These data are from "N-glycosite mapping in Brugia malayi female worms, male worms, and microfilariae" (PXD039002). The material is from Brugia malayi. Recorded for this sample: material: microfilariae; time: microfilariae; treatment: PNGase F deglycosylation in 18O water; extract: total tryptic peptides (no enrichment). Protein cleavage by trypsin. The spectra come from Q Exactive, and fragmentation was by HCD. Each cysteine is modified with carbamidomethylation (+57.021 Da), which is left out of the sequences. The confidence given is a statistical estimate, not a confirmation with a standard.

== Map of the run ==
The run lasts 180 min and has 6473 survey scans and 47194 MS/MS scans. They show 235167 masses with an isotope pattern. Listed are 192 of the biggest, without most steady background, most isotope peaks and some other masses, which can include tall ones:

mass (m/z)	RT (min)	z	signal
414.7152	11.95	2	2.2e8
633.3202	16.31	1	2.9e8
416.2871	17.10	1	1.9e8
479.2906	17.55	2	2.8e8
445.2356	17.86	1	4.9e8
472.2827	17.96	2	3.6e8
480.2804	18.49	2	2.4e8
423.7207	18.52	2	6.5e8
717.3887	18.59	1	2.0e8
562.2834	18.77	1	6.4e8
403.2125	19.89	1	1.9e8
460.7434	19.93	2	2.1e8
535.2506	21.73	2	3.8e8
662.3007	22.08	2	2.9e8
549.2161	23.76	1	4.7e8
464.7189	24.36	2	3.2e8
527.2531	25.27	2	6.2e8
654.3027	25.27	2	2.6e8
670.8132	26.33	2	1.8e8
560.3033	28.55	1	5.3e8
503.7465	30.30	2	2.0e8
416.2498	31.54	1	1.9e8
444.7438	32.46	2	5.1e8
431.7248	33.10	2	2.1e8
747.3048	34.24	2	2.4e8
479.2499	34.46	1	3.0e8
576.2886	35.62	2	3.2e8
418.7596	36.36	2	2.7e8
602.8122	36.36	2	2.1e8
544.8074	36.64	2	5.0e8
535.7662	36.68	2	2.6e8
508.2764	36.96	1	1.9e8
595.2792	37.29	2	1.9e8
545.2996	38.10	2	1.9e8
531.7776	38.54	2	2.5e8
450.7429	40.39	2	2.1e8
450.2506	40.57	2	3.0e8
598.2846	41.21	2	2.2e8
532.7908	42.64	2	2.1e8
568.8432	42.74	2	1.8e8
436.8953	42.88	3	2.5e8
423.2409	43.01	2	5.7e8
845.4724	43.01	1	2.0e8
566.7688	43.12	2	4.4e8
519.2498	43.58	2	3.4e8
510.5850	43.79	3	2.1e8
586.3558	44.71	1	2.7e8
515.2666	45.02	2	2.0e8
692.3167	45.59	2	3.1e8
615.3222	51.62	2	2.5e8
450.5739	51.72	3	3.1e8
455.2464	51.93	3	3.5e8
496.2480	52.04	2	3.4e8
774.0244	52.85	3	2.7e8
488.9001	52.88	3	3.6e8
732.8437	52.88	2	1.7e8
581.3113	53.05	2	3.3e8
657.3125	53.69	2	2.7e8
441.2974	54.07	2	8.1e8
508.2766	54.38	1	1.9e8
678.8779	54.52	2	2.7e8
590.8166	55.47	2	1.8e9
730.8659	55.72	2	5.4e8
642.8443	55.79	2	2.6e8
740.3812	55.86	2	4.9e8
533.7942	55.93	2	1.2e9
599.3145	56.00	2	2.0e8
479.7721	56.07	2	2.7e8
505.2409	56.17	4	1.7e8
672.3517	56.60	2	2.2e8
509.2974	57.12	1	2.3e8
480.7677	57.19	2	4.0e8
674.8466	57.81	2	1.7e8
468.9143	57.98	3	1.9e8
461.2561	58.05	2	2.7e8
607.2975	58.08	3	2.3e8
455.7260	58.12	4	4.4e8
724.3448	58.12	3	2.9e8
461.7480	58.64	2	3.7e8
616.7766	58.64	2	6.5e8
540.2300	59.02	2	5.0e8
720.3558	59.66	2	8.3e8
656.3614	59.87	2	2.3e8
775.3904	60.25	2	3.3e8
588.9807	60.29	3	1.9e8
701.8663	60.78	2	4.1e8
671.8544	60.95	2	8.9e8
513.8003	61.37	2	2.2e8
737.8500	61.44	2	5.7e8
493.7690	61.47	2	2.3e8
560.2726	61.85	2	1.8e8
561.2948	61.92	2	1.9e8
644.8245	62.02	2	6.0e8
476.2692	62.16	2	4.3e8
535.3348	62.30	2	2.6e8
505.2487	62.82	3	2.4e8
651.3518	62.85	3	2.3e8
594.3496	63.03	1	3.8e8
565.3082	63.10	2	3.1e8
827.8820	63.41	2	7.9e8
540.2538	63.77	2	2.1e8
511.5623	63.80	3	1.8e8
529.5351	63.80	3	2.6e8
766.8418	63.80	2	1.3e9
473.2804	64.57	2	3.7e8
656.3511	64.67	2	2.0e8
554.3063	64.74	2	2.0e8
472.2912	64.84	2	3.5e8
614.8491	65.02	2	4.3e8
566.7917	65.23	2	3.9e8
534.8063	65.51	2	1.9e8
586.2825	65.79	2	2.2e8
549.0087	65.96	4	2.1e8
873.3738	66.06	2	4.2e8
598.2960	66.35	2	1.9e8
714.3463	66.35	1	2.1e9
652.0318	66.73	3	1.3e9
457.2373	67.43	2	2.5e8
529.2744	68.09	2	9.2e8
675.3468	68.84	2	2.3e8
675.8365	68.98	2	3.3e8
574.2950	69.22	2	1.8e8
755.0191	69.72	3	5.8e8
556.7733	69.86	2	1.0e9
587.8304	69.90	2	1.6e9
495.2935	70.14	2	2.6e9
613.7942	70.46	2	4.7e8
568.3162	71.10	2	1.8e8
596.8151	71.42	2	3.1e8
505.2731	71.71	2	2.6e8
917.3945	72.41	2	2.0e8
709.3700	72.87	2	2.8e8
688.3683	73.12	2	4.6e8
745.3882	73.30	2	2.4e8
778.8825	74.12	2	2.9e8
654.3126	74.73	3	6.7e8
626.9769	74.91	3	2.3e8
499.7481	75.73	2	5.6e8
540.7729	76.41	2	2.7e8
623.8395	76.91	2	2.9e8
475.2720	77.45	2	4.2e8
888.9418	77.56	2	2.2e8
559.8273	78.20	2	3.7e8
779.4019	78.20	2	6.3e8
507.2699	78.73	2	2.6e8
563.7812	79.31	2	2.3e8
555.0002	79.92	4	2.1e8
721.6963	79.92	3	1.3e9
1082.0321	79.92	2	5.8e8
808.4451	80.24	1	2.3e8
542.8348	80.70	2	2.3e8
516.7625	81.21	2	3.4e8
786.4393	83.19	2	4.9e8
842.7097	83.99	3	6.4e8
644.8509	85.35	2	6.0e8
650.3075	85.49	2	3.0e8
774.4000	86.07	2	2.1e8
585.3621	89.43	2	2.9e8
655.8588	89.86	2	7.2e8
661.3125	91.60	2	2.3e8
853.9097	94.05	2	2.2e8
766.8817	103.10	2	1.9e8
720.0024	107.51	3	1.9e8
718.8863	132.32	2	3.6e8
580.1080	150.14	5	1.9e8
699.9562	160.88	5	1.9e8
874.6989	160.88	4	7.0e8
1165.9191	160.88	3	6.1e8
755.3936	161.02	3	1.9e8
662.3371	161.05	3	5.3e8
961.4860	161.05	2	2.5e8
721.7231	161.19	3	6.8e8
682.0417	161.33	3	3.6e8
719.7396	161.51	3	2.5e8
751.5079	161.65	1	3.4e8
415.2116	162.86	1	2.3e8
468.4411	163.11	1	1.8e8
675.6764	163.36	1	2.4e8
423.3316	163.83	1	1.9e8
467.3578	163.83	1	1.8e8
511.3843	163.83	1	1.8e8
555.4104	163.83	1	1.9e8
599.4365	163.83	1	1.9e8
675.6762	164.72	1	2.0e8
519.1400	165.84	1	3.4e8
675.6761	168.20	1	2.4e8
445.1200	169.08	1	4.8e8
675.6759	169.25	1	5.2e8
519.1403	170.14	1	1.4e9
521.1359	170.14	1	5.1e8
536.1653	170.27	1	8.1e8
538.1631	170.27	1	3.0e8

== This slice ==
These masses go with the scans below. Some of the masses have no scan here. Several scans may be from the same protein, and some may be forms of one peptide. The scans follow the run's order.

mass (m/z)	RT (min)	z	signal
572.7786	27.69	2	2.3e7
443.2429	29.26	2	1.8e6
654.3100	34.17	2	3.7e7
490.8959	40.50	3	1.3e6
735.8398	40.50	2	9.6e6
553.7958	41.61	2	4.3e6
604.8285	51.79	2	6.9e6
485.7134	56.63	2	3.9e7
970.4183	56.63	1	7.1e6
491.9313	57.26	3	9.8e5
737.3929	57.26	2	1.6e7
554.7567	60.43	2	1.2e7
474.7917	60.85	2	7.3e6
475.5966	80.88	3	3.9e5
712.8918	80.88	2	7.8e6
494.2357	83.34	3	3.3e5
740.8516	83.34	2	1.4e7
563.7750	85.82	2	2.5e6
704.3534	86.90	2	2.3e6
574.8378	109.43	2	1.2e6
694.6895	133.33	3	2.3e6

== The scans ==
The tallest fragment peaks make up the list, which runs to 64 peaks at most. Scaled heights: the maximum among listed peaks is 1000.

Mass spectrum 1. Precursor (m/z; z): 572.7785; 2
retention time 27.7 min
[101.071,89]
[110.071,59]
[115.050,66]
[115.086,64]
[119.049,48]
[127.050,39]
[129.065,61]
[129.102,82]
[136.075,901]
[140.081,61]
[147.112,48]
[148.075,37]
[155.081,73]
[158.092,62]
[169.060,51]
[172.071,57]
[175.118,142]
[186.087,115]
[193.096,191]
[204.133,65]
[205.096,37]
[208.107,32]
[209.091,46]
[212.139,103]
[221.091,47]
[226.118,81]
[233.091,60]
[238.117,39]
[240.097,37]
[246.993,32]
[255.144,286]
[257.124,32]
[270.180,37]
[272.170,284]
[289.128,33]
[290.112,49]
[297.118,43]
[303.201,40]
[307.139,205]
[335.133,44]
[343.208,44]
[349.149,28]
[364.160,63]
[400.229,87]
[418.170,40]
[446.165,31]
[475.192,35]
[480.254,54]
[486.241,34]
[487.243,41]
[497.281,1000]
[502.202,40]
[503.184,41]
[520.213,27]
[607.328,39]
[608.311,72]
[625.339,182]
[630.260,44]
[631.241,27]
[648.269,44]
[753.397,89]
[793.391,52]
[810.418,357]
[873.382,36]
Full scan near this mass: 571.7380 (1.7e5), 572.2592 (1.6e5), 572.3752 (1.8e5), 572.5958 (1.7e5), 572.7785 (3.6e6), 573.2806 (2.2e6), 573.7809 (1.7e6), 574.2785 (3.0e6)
Candidate sequences:
1) GGGYGQQPGAPR, 99%
Source protein: Bm8725 (Bm8725, Q6RCM3)
Interpreted peaks: 497.281 = y5, 136.075 = Imm-Y, 810.418 = y8, 255.144 = y2-NH3, 272.170 = y2, 307.139 = a4, 193.096 = internal GY-CO, 625.339 = y6, 175.118 = y1, 186.087 = internal GQ, 753.397 = y7, 101.071 = Imm-Q, 400.229 = y4, 226.118 = internal QP, 155.081 = internal PG, 608.311 = y6-NH3, 115.050 = b2, 158.092 = y1-NH3, 129.065 = internal GA, 172.071 = b3, 480.254 = y5-NH3, 793.391 = y8-NH3, 221.091 = internal GY, 648.269 = b7, 630.260 = b7-H2O, 335.133 = b4, 343.208 = y3, 487.243 = y9++, 503.184 = b6-NH3, 502.202 = b6-H2O, 873.382 = b10, 257.124 = internal QQ, 349.149 = internal YGQ, 520.213 = b6, 631.241 = b7-NH3

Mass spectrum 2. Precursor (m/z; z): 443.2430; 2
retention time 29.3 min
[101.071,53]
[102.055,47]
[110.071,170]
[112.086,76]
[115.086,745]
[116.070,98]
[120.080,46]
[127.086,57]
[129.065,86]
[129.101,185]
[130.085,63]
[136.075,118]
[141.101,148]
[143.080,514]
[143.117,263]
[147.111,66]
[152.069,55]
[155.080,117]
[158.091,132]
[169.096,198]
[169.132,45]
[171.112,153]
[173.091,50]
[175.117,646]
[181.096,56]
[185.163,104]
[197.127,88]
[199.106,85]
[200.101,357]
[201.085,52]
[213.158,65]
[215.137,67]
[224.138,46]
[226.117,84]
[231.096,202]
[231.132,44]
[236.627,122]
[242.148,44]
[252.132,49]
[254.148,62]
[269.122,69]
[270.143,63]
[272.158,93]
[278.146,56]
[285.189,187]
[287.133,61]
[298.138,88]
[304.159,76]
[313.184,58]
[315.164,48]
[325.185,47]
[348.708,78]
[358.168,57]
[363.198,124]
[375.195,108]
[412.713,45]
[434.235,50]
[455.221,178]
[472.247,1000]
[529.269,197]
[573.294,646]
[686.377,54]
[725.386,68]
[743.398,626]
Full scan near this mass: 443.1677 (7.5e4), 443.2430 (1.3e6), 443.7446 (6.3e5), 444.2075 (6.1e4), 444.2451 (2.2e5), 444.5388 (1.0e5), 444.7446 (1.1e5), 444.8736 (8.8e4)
Candidate sequences:
1) AAGLTPAER, 99%
Source protein: Bm7553 (Bm7553, A0A0K0JSV6)
Interpreted peaks: 472.247 = y4, 115.086 = a2, 175.117 = y1, 573.294 = y5, 743.398 = y7, 143.080 = b2, 200.101 = b3, 143.117 = internal GL-CO, 169.096 = internal PA, 285.189 = a4, 455.221 = y4-NH3, 171.112 = internal GL, 141.101 = internal PA-CO, 158.091 = y1-NH3, 363.198 = y7-H2O++, 236.627 = y4++, 375.195 = y3, 272.158 = internal GLT, 197.127 = internal LT-H2O, 298.138 = internal PAE, 129.065 = internal AG, 199.106 = internal TP, 112.086 = Imm-R-NH3, 304.159 = y2, 725.386 = y7-H2O, 215.137 = internal LT, 270.143 = internal TPA, 254.148 = internal GLT-H2O, 287.133 = y2-NH3, 313.184 = b4, 358.168 = y3-NH3, 181.096 = internal TP-H2O, 278.146 = y5-H2O++, 686.377 = y6, 101.071 = internal AG-CO, 201.085 = internal AE, 173.091 = internal AE-CO, 434.235 = parent-H2O++, 252.132 = internal TPA-H2O, 102.055 = Imm-E, 242.148 = internal AGL

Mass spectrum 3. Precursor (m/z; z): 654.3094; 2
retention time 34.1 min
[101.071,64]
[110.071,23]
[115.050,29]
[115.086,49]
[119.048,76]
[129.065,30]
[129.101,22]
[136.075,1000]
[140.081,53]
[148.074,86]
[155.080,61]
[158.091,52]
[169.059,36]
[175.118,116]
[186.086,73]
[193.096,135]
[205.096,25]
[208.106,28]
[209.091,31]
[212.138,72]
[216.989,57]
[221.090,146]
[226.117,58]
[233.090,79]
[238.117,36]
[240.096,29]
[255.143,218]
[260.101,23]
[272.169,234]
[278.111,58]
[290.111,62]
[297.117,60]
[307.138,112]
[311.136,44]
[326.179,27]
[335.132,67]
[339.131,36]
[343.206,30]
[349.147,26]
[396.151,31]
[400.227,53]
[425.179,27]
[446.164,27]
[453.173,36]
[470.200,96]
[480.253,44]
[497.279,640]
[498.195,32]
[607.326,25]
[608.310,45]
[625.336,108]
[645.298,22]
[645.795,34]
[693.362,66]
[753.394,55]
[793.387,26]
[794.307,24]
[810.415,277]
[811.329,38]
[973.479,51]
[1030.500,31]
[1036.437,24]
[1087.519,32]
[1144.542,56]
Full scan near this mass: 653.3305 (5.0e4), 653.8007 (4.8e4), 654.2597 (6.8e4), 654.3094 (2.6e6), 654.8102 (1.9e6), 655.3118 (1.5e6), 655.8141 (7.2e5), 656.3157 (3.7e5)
Compared with scan 1, the neutral mass is about 163.06 Da heavier. The peaks in common include that scan's y1, y2, y3, y4, y5, y6, y7 and y8. Shifted by that mass: scan 1's b2 to 278.111 (b3 here), b3 to 335.132 (b4 here), b4 to 498.195 (b5 here), b7 to 811.329 (b8 here), b10 to 1036.437 (b11 here).
Candidate sequences:
1) YGGGYGQQPGAPR, 99%
Source protein: Bm8725 (Bm8725, Q6RCM3)
Interpreted peaks: 136.075 = Imm-Y, 497.279 = y5, 810.415 = y8, 272.169 = y2, 255.143 = y2-NH3, 221.090 = b2, 193.096 = a2, 175.118 = y1, 307.138 = a4, 625.336 = y6, 470.200 = a5, 186.086 = internal GQ, 335.132 = b4, 101.071 = Imm-Q, 155.080 = internal PG, 278.111 = b3, 226.117 = internal QP, 1144.542 = y12, 753.394 = y7, 400.227 = y4, 158.091 = y1-NH3, 973.479 = y9, 608.310 = y6-NH3, 480.253 = y5-NH3, 811.329 = b8, 645.795 = parent-NH3++, 1087.519 = y11, 498.195 = b5, 1030.500 = y10, 343.206 = y3, 129.065 = internal GA, 115.050 = internal GG, 326.179 = y3-NH3, 349.147 = internal YGQ, 793.387 = y8-NH3, 794.307 = b8-NH3, 1036.437 = b11, 260.101 = b3-H2O, 645.298 = parent-H2O++

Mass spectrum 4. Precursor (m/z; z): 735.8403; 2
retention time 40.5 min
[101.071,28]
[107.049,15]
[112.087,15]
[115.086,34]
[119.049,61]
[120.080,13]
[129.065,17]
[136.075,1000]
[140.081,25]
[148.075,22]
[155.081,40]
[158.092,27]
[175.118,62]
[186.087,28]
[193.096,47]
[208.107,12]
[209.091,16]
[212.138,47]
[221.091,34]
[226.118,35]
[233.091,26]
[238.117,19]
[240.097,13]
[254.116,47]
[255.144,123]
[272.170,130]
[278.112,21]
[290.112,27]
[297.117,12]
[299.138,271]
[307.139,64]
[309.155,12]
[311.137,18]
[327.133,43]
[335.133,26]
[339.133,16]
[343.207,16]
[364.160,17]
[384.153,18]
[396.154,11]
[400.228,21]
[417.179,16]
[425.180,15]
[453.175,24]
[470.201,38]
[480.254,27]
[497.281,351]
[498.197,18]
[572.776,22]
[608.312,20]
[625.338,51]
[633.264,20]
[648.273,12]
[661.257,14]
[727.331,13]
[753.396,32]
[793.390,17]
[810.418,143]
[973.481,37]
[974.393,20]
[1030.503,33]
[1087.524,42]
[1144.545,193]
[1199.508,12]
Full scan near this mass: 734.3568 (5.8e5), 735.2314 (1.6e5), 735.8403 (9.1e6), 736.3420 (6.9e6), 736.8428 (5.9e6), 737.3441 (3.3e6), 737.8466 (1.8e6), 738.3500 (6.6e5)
Against scan 3, this peptide measures about 163.06 Da heavier. The peaks in common include that scan's y5, y6, y7, y8, y9, y10, y11 and y12. Shifted by that mass: scan 3's b2 to 384.153 (b3 here), b4 to 498.197 (b5 here), b5 to 661.257 (b6 here), b8 to 974.393 (b9 here), b11 to 1199.508 (b12 here).
Candidate sequences:
1) YYGGGYGQQPGAPR, 99%
Source protein: Bm8725 (Bm8725, Q6RCM3)
Interpreted peaks: 136.075 = Imm-Y, 497.281 = y5, 299.138 = a2, 1144.545 = y12, 810.418 = y8, 272.170 = y2, 255.144 = y2-NH3, 175.118 = y1, 625.338 = y6, 193.096 = internal YG-CO, 327.133 = b2, 1087.524 = y11, 155.081 = internal PG, 470.201 = a5, 973.481 = y9, 226.118 = internal QP, 221.091 = internal YG, 1030.503 = y10, 753.396 = y7, 101.071 = Imm-Q, 186.087 = internal GQ, 158.092 = y1-NH3, 480.254 = y5-NH3, 335.133 = internal YGGG, 572.776 = y12++, 400.228 = y4, 278.112 = internal YGG, 633.264 = a6, 974.393 = b9, 608.312 = y6-NH3, 384.153 = b3, 498.197 = b5, 129.065 = internal GA, 793.390 = y8-NH3, 343.207 = y3, 112.087 = Imm-R-NH3, 661.257 = b6, 727.331 = parent-NH3++, 1199.508 = b12

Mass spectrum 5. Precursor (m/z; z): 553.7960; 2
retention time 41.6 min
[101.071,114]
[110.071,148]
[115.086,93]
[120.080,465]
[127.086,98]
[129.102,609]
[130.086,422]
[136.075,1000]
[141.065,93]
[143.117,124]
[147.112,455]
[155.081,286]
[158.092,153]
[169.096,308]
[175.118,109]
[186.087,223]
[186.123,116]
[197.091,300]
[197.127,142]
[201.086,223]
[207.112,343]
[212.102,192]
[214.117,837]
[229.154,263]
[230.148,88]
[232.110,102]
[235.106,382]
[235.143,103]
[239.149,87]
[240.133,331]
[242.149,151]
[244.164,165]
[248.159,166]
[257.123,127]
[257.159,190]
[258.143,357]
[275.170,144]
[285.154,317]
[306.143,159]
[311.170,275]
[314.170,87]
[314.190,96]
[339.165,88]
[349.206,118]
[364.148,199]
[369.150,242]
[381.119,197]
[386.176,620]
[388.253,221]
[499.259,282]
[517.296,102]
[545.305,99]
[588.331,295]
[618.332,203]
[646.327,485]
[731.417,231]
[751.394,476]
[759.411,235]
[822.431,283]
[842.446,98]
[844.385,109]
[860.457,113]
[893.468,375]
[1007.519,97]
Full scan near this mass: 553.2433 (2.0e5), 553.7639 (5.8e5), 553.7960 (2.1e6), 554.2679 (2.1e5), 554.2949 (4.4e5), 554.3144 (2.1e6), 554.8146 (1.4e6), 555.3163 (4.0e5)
Candidate sequences:
1) VNAAYAELQK, 99%
Source protein: arginine kinase (Bm4803, A0A0H5S1A6)
Interpreted peaks: 136.075 = Imm-Y, 214.117 = b2, 129.102 = y1-H2O, 751.394 = y6, 147.112 = y1, 130.086 = y1-NH3, 893.468 = y8, 258.143 = y2-NH3, 285.154 = b3, 197.091 = b2-NH3, 588.331 = y5, 822.431 = y7, 388.253 = y3, 364.148 = internal YAE, 257.159 = a3, 306.143 = internal AAY, 275.170 = y2, 257.123 = internal NAA, 186.123 = a2, 101.071 = Imm-Q, 517.296 = y4, 1007.519 = y9, 339.165 = b4-NH3, 314.170 = internal AEL
Probable second peptide in the scan: RNDIFITTK, 2+, precursor 554.31. Ions: 248.159 = y2, 349.206 = y3, 386.176 = b3, 499.259 = b4, 646.327 = b5, 759.411 = b6, 860.457 = b7

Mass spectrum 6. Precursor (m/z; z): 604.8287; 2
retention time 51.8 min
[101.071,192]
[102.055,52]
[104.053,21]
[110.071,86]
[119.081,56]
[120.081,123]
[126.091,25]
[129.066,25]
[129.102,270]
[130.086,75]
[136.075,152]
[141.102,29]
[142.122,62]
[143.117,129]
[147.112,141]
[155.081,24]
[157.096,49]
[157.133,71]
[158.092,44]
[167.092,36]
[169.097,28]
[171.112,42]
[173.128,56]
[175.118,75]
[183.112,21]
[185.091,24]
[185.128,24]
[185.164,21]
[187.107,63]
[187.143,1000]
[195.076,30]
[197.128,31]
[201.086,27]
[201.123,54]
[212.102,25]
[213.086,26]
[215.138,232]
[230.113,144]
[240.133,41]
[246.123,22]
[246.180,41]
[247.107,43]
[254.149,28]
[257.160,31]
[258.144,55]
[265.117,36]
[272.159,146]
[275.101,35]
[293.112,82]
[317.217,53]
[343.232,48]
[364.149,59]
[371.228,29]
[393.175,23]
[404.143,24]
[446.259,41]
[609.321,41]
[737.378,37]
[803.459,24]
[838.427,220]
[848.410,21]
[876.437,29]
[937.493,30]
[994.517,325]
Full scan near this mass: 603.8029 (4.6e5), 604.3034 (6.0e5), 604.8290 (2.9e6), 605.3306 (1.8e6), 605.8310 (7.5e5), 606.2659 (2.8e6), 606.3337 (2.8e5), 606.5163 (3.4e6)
Candidate sequences:
1) TLGVTQYEAVK, 99%
Source protein: arginine kinase (Bm4803, A0A0H5S1A6)
Interpreted peaks: 187.143 = a2, 994.517 = y9, 129.102 = y1-H2O, 215.138 = b2, 838.427 = y7, 101.071 = Imm-Q, 136.075 = Imm-Y, 272.159 = b3, 230.113 = internal TQ, 147.112 = y1, 143.117 = internal LG-CO, 293.112 = internal YE, 130.086 = y1-NH3, 364.149 = internal YEA, 173.128 = internal VT-CO, 258.144 = internal GVT, 201.123 = internal VT, 317.217 = y3, 102.055 = Imm-E, 157.096 = internal GV, 343.232 = a4, 171.112 = internal LG, 609.321 = y5, 240.133 = internal GVT-H2O, 446.259 = y4, 246.180 = y2, 737.378 = y6, 265.117 = internal YE-CO, 275.101 = internal YE-H2O, 197.128 = b2-H2O, 937.493 = y8, 371.228 = b4, 254.149 = b3-H2O, 201.086 = internal EA, 212.102 = internal TQ-H2O, 393.175 = internal TQY, 183.112 = internal VT-H2O

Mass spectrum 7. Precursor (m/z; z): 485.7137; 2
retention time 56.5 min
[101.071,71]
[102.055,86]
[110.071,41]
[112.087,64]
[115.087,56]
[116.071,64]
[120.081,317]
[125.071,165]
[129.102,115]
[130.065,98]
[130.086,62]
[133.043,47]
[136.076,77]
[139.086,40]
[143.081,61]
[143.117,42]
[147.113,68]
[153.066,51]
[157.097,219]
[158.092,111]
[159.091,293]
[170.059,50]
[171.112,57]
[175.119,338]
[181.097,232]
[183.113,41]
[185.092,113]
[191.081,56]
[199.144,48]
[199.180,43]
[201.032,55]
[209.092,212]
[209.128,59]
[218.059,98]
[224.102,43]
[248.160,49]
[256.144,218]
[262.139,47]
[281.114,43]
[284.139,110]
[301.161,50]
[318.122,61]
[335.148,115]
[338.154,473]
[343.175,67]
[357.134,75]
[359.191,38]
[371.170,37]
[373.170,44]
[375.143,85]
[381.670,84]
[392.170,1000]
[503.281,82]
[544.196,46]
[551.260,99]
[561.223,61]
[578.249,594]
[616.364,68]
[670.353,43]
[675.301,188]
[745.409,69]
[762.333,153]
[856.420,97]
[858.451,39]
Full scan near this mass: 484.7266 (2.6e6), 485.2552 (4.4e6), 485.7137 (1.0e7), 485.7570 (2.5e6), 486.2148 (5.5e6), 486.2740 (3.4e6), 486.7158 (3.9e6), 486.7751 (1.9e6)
Candidate sequences:
1) (pyro)-QPSPWGCR, 99%
Source protein: Bm8725 (Bm8725, Q6RCM3)
Interpreted peaks: 392.170 = y3, 578.249 = y4, 338.154 = y5++, 175.119 = y1, 159.091 = Imm-W, 181.097 = a2, 157.097 = internal PS-CO, 256.144 = internal PW-CO, 209.092 = b2, 675.301 = y5, 762.333 = y6, 335.148 = y2, 185.092 = internal PS, 158.092 = y1-NH3, 284.139 = internal PW, 218.059 = internal GC, 375.143 = y3-NH3, 381.670 = y6++, 101.071 = Imm-Q, 112.087 = Imm-R-NH3, 318.122 = y2-NH3, 561.223 = y4-NH3, 191.081 = b2-H2O, 133.043 = Imm-C(cam), 281.114 = y4-NH3++, 371.170 = internal SPW

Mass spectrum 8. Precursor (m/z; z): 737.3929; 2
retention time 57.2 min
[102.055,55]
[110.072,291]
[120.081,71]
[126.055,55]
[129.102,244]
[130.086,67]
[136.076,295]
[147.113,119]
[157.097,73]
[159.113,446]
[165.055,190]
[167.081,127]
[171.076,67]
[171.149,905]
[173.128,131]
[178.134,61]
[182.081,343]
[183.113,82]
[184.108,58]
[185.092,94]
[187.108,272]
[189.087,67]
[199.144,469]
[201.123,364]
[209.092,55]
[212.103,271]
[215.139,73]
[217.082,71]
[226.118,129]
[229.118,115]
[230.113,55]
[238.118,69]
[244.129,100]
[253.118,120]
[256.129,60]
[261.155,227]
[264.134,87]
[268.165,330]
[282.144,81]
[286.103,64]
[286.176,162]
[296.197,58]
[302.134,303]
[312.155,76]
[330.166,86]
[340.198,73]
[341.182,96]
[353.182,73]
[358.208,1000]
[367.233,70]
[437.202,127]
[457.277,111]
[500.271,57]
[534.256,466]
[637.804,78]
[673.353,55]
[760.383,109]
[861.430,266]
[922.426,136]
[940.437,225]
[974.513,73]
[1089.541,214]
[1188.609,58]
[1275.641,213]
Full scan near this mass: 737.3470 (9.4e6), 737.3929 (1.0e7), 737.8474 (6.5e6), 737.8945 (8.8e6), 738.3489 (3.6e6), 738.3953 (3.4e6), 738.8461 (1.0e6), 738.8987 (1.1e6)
Candidate sequences:
1) VVSVDITSSEVPNK, 99%
Source protein: arginine kinase (Bm4803, A0A0H5S1A6)
Interpreted peaks: 358.208 = y3, 171.149 = a2, 199.144 = b2, 159.113 = internal VS-CO, 201.123 = internal DI-CO, 268.165 = b3-H2O, 302.134 = internal SVD, 187.108 = internal VS, 212.103 = internal PN, 861.430 = y8, 129.102 = y1-H2O, 261.155 = y2, 1089.541 = y10, 1275.641 = y12, 286.176 = b3, 147.113 = y1, 229.118 = internal DI, 457.277 = y4, 760.383 = y7, 244.129 = y2-NH3, 341.182 = y3-NH3, 330.166 = internal DIT, 312.155 = internal DIT-H2O, 340.198 = y3-H2O, 215.139 = internal IT, 974.513 = y9, 217.082 = internal SE, 367.233 = b4-H2O, 171.076 = internal TS-H2O, 130.086 = y1-NH3, 189.087 = internal TS, 184.108 = internal PN-CO, 1188.609 = y11, 500.271 = b5, 102.055 = Imm-E, 673.353 = y6

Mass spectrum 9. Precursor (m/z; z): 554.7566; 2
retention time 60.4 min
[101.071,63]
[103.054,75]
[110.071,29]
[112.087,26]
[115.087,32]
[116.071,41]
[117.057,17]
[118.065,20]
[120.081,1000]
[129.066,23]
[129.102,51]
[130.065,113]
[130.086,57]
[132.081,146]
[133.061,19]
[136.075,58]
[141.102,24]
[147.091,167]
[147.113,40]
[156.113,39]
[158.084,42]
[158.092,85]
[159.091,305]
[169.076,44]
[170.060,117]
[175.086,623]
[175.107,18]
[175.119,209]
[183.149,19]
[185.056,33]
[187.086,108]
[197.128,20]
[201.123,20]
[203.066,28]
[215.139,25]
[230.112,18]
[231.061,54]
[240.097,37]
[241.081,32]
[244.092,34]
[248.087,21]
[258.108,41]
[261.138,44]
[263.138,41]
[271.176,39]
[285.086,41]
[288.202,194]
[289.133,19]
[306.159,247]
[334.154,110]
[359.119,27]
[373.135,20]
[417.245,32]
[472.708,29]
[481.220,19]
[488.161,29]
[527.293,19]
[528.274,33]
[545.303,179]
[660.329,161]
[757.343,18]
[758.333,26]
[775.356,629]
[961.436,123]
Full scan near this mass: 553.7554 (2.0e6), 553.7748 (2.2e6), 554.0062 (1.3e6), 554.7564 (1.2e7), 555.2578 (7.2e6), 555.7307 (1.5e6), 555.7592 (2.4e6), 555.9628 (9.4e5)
Candidate sequences:
1) FWDDQELR, 99%
Source protein: Bm7553 (Bm7553, A0A0K0JSV6)
Interpreted peaks: 120.081 = Imm-F, 775.356 = y6, 159.091 = Imm-W, 306.159 = a2, 175.119 = y1, 288.202 = y2, 545.303 = y4, 660.329 = y5, 961.436 = y7, 334.154 = b2, 158.092 = y1-NH3, 101.071 = Imm-Q, 231.061 = internal DD, 258.108 = internal QE, 271.176 = y2-NH3, 240.097 = internal QE-H2O, 244.092 = internal DQ, 528.274 = y4-NH3, 417.245 = y3, 488.161 = internal DDQE, 472.708 = y7-NH3++, 203.066 = internal DD-CO, 359.119 = internal DDQ, 112.087 = Imm-R-NH3, 758.333 = y6-NH3, 373.135 = internal DQE, 527.293 = y4-H2O, 481.220 = y7++, 757.343 = y6-H2O, 230.112 = internal QE-CO

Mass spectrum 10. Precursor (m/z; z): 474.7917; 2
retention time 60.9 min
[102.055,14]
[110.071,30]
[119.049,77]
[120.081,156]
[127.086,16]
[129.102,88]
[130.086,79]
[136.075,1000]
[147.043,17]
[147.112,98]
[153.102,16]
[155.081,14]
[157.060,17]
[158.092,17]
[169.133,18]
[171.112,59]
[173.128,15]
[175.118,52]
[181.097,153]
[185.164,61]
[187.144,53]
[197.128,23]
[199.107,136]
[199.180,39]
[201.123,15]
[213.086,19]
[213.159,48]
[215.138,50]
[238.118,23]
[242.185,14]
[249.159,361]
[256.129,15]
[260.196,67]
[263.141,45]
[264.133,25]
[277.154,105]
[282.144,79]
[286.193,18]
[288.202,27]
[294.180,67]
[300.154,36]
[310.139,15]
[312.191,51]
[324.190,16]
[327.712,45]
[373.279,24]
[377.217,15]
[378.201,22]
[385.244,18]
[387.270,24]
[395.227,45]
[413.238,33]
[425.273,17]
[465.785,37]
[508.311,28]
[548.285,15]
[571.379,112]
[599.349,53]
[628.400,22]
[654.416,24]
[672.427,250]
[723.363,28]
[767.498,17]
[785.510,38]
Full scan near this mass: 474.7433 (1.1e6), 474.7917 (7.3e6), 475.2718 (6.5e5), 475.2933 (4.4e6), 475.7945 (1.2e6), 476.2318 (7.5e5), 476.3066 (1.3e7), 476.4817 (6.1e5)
Candidate sequences:
1) YLTPTILK, 99%
Source protein: arginine kinase (Bm4803, A0A0H5S1A6)
Interpreted peaks: 136.075 = Imm-Y, 249.159 = a2, 672.427 = y6, 181.097 = internal TP-H2O, 199.107 = internal TP, 571.379 = y5, 277.154 = b2, 147.112 = y1, 129.102 = y1-H2O, 130.086 = y1-NH3, 282.144 = internal TPT-H2O, 260.196 = y2, 294.180 = internal LTP-H2O, 171.112 = internal TP-CO, 187.144 = internal LT-CO, 312.191 = internal LTP, 215.138 = internal LT, 327.712 = y6-H2O++, 785.510 = y7, 465.785 = parent-H2O++, 300.154 = internal TPT, 413.238 = internal LTPT, 654.416 = y6-H2O, 373.279 = y3, 197.128 = internal LT-H2O, 378.201 = b3, 286.193 = y5++, 425.273 = internal PTIL, 767.498 = y7-H2O, 242.185 = y2-H2O

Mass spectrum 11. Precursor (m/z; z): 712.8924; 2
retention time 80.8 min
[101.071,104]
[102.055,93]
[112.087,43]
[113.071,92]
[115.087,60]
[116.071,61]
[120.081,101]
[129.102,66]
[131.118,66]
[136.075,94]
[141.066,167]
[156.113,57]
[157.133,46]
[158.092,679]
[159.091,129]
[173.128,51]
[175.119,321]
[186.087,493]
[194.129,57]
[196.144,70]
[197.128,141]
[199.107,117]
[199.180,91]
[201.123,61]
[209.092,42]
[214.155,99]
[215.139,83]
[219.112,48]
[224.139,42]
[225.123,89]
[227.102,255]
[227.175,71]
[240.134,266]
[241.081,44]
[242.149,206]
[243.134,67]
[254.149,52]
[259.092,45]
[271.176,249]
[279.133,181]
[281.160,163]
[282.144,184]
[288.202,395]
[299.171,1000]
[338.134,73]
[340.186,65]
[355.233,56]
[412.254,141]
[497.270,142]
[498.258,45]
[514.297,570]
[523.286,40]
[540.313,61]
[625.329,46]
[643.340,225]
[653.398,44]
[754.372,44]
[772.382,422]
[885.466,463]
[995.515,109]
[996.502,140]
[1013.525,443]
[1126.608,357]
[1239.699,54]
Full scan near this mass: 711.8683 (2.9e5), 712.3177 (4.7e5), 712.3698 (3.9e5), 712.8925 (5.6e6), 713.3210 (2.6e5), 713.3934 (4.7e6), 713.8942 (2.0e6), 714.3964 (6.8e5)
Candidate sequences:
1) NALLQIEEPELR, 99%
Source protein: arginine kinase (Bm4803, A0A0H5S1A6)
Interpreted peaks: 299.171 = b3, 158.092 = a2, 514.297 = y4, 186.087 = b2, 885.466 = y7, 1013.525 = y8, 772.382 = y6, 288.202 = y2, 1126.608 = y9, 175.119 = y1, 227.102 = internal EP, 271.176 = a3, 643.340 = y5, 242.149 = internal LQ, 282.144 = b3-NH3, 281.160 = b3-H2O, 497.270 = y4-NH3, 412.254 = b4, 996.502 = y8-NH3, 199.107 = internal EP-CO, 995.515 = y8-H2O, 101.071 = Imm-Q, 214.155 = internal LQ-CO, 102.055 = Imm-E, 199.180 = internal LL-CO, 225.123 = internal IE-H2O, 215.139 = internal IE-CO, 227.175 = internal LL, 243.134 = internal IE, 340.186 = internal PEL, 540.313 = b5, 355.233 = internal LLQ, 1239.699 = y10, 625.329 = y5-H2O, 498.258 = y8-H2O++, 259.092 = internal EE, 241.081 = internal EE-H2O, 653.398 = b6, 754.372 = y6-H2O, 112.087 = Imm-R-NH3, 209.092 = internal EP-H2O, 523.286 = b5-NH3

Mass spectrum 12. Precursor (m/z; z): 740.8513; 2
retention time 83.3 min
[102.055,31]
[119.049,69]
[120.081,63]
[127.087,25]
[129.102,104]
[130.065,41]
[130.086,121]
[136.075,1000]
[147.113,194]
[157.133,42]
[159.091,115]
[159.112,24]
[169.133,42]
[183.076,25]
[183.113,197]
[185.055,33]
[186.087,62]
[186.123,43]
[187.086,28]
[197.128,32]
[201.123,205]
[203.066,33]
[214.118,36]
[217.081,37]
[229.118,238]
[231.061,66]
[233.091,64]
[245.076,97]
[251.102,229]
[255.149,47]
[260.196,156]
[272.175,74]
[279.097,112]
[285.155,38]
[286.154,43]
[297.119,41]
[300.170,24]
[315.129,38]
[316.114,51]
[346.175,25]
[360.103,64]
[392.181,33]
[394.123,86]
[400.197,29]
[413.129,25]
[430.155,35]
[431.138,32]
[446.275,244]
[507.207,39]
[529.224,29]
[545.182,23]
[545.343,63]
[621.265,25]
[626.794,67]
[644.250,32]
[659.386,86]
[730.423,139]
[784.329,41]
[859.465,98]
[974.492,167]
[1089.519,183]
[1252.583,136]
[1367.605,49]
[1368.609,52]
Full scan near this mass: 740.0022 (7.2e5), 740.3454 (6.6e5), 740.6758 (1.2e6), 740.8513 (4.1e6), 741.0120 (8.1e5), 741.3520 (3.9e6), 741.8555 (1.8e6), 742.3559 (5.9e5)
Candidate sequences:
1) LDYDDEANVWLK, 99%
Source protein: TPR_REGION domain-containing protein (Bma-hip-1, A0A4E9F4S3)
Interpreted peaks: 136.075 = Imm-Y, 446.275 = y3, 229.118 = b2, 251.102 = internal DY-CO, 201.123 = a2, 147.113 = y1, 1089.519 = y9, 974.492 = y8, 260.196 = y2, 730.423 = y6, 1252.583 = y10, 130.086 = y1-NH3, 159.091 = Imm-W, 279.097 = internal DY, 129.102 = y1-H2O, 859.465 = y7, 245.076 = internal DE, 394.123 = internal DYD, 659.386 = y5, 272.175 = internal WL-CO, 626.794 = y10++, 231.061 = internal DD, 360.103 = internal DDE, 545.343 = y4, 186.087 = internal AN, 1368.609 = y11 isotope, 316.114 = internal DEA, 1367.605 = y11, 286.154 = internal VW, 186.123 = internal NV-CO, 297.119 = internal EAN-H2O, 507.207 = b4, 315.129 = internal EAN, 285.155 = internal ANV, 217.081 = internal DE-CO, 214.118 = internal NV, 430.155 = internal DEAN, 203.066 = internal DD-CO, 392.181 = b3, 431.138 = internal DDEA, 102.055 = Imm-E, 400.197 = internal NVW, 300.170 = internal WL

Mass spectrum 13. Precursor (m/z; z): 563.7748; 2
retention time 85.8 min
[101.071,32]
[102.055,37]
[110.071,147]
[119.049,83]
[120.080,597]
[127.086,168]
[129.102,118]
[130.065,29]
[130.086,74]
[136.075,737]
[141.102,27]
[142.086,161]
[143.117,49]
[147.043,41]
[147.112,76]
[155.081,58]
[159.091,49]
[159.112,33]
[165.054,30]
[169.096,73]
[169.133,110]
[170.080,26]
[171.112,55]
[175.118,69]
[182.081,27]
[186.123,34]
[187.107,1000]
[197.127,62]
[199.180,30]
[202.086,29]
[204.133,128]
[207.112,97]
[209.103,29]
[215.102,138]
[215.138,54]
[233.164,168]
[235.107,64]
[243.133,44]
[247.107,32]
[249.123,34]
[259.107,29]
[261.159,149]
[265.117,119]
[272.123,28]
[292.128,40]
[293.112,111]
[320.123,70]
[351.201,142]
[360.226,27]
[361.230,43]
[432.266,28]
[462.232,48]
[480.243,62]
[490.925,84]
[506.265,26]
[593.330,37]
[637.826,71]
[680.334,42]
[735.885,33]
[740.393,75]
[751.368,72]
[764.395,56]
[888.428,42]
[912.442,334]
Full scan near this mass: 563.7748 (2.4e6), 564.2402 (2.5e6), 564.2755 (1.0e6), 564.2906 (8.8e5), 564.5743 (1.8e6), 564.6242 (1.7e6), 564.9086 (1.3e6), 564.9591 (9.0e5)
Candidate sequences:
1) DVGDFIEFGK, 99%
Source protein: MFS domain-containing protein (Bm59, A0A4E9FF08)
Interpreted peaks: 187.107 = a2, 120.080 = Imm-F, 912.442 = y8, 233.164 = internal FI-CO, 261.159 = internal FI, 351.201 = y3, 215.102 = b2, 204.133 = y2, 129.102 = y1-H2O, 147.112 = y1, 740.393 = y6, 130.086 = y1-NH3, 320.123 = internal GDF, 480.243 = y4, 215.138 = internal IE-CO, 462.232 = y4-H2O, 243.133 = internal IE, 102.055 = Imm-E, 593.330 = y5, 186.123 = y2-H2O, 272.123 = b3

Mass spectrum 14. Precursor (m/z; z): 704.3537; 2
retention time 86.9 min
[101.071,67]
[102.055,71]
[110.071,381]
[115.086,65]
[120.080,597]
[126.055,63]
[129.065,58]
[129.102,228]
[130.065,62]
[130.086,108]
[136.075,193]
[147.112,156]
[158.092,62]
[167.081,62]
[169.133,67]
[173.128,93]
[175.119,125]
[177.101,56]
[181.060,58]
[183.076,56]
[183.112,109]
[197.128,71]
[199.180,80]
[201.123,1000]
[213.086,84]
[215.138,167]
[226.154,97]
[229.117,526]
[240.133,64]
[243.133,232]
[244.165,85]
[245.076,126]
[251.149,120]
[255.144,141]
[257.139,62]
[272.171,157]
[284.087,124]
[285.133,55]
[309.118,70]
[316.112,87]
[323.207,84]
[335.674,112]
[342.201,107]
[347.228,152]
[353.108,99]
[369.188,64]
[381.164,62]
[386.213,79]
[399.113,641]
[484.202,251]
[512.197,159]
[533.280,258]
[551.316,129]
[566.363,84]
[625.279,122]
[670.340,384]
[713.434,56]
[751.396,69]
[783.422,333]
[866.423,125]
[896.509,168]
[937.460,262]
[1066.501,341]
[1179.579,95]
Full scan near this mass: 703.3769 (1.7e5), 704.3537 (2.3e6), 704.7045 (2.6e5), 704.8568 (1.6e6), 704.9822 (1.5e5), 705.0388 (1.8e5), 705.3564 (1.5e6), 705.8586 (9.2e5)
Candidate sequences:
1) DLIEADEAGFSLK, 99%
Source protein: Bm5873 (bma-cox-14, A0A0K0JKQ6)
Interpreted peaks: 201.123 = a2, 120.080 = Imm-F, 229.117 = b2, 1066.501 = y10, 937.460 = y9, 129.102 = y1-H2O, 147.112 = y1, 347.228 = y3, 551.316 = y5, 866.423 = y8, 130.086 = y1-NH3, 342.201 = b3, 1179.579 = y11, 316.112 = internal EAD, 102.055 = Imm-E, 751.396 = y7

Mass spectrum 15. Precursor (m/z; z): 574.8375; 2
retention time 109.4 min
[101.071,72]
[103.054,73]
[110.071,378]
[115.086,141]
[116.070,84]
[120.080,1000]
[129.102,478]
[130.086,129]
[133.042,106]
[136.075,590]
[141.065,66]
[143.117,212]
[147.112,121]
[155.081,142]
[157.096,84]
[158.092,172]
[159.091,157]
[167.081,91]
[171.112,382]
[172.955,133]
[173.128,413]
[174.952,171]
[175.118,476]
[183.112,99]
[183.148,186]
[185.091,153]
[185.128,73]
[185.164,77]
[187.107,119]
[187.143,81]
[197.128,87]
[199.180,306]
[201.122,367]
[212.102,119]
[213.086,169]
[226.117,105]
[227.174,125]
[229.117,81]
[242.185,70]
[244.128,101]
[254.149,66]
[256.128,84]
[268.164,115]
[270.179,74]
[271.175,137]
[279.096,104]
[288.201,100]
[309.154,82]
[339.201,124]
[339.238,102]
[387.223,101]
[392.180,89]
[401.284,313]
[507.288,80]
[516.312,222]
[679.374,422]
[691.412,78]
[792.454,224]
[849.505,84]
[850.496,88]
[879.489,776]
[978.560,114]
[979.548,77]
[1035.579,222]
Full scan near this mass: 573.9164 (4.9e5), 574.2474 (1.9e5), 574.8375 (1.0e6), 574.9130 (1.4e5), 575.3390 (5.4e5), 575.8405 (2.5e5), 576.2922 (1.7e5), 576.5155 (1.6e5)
Candidate sequences:
1) LGVSLYDIIR, 99%
Source protein: arginine kinase (Bm4803, A0A0H5S1A6)
Interpreted peaks: 879.489 = y7, 136.075 = Imm-Y, 175.118 = y1, 679.374 = y5, 171.112 = b2, 401.284 = y3, 792.454 = y6, 1035.579 = y9, 516.312 = y4, 143.117 = a2, 158.092 = y1-NH3, 271.175 = y2-NH3, 339.201 = b4-H2O, 978.560 = y8, 226.117 = internal GVS-H2O, 244.128 = internal GVS, 288.201 = y2, 392.180 = internal LYD, 270.179 = b3, 242.185 = a3

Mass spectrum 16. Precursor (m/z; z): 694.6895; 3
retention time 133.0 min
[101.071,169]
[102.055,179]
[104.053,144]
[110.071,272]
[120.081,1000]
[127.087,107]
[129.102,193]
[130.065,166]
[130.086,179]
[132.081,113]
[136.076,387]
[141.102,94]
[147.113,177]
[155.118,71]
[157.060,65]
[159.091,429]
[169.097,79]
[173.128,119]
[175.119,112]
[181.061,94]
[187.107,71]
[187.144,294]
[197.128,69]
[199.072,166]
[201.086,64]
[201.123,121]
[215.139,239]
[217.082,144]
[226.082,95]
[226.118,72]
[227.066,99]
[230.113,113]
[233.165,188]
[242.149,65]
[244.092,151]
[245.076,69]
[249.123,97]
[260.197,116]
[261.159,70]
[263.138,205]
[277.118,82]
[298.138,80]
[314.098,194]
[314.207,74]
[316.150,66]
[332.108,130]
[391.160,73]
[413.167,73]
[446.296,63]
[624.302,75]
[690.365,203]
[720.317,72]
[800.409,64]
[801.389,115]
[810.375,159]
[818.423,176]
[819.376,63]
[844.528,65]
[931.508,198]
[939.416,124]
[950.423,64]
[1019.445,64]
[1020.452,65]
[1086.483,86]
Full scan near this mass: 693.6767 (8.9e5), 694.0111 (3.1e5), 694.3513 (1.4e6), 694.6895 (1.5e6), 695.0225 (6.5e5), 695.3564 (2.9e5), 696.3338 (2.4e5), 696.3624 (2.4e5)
Candidate sequences:
1) IFQDSEVMSLLQDESVLK isolated at M+1, 99%
Source protein: TPR_REGION domain-containing protein (Bma-hip-1, A0A4E9F4S3)
Interpreted peaks: 120.081 = Imm-F, 215.139 = y4-NH3++, 690.365 = y6, 931.508 = y8, 314.098 = internal DSE-H2O, 129.102 = y1-H2O, 233.165 = a2, 102.055 = Imm-E, 130.086 = y1-NH3, 147.113 = y1, 818.423 = y7, 101.071 = Imm-Q, 104.053 = Imm-M, 332.108 = internal DSE, 260.197 = y2, 298.138 = internal SEV-H2O, 314.207 = internal SLL, 391.160 = internal FQD, 720.317 = b6, 261.159 = b2, 316.150 = internal SEV, 1020.452 = b9-H2O isotope, 800.409 = y7-H2O, 950.423 = b8, 1019.445 = b9-H2O, 446.296 = y4

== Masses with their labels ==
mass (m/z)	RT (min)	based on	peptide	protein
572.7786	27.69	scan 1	GGGYGQQPGAPR	Bm8725 (Q6RCM3)
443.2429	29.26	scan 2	AAGLTPAER	Bm7553 (A0A0K0JSV6)
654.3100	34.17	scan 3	YGGGYGQQPGAPR	Bm8725 (Q6RCM3)
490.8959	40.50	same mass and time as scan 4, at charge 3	YYGGGYGQQPGAPR	Bm8725 (Q6RCM3)
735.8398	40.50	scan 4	YYGGGYGQQPGAPR	Bm8725 (Q6RCM3)
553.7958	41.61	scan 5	VNAAYAELQK	arginine kinase (A0A0H5S1A6)
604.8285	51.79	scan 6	TLGVTQYEAVK	arginine kinase (A0A0H5S1A6)
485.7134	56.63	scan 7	(pyro)-QPSPWGCR	Bm8725 (Q6RCM3)
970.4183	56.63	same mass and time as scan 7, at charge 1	(pyro)-QPSPWGCR	Bm8725 (Q6RCM3)
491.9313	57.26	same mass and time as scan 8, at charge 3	VVSVDITSSEVPNK	arginine kinase (A0A0H5S1A6)
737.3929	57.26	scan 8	VVSVDITSSEVPNK	arginine kinase (A0A0H5S1A6)
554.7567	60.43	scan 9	FWDDQELR	Bm7553 (A0A0K0JSV6)
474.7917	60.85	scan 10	YLTPTILK	arginine kinase (A0A0H5S1A6)
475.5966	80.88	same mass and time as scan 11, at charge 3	NALLQIEEPELR	arginine kinase (A0A0H5S1A6)
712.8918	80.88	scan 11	NALLQIEEPELR	arginine kinase (A0A0H5S1A6)
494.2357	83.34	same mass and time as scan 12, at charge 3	LDYDDEANVWLK	Bma-hip-1
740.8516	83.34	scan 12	LDYDDEANVWLK	Bma-hip-1
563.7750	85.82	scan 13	DVGDFIEFGK	Bm59
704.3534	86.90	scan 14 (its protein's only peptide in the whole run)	DLIEADEAGFSLK	bma-cox-14 (rests on one peptide)
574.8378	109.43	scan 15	LGVSLYDIIR	arginine kinase (A0A0H5S1A6)
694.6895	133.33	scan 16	IFQDSEVMSLLQDESVLK isolated at M+1	Bma-hip-1

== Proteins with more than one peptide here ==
- Scans 1, 3, 4 and 7: 4 peptides of Bm8725 (Bm8725, Q6RCM3). These scans cover residues 20-33 and 137-144 of its 161 residues.
- Scans 2 and 9: 2 peptides of Bm7553 (Bm7553, A0A0K0JSV6). These scans cover residues 66-74 and 175-182 of its 222 residues.
- Scans 5, 6, 8, 10, 11 and 15: 6 peptides of arginine kinase (Bm4803, A0A0H5S1A6). These scans cover residues 48-57, 68-75, 84-93, 193-204, 347-360 and 369-379 of its 395 residues.
- Scans 12 and 16: 2 peptides of TPR_REGION domain-containing protein (Bma-hip-1, A0A4E9F4S3). These scans cover residues 203-214 and 284-301 of its 367 residues.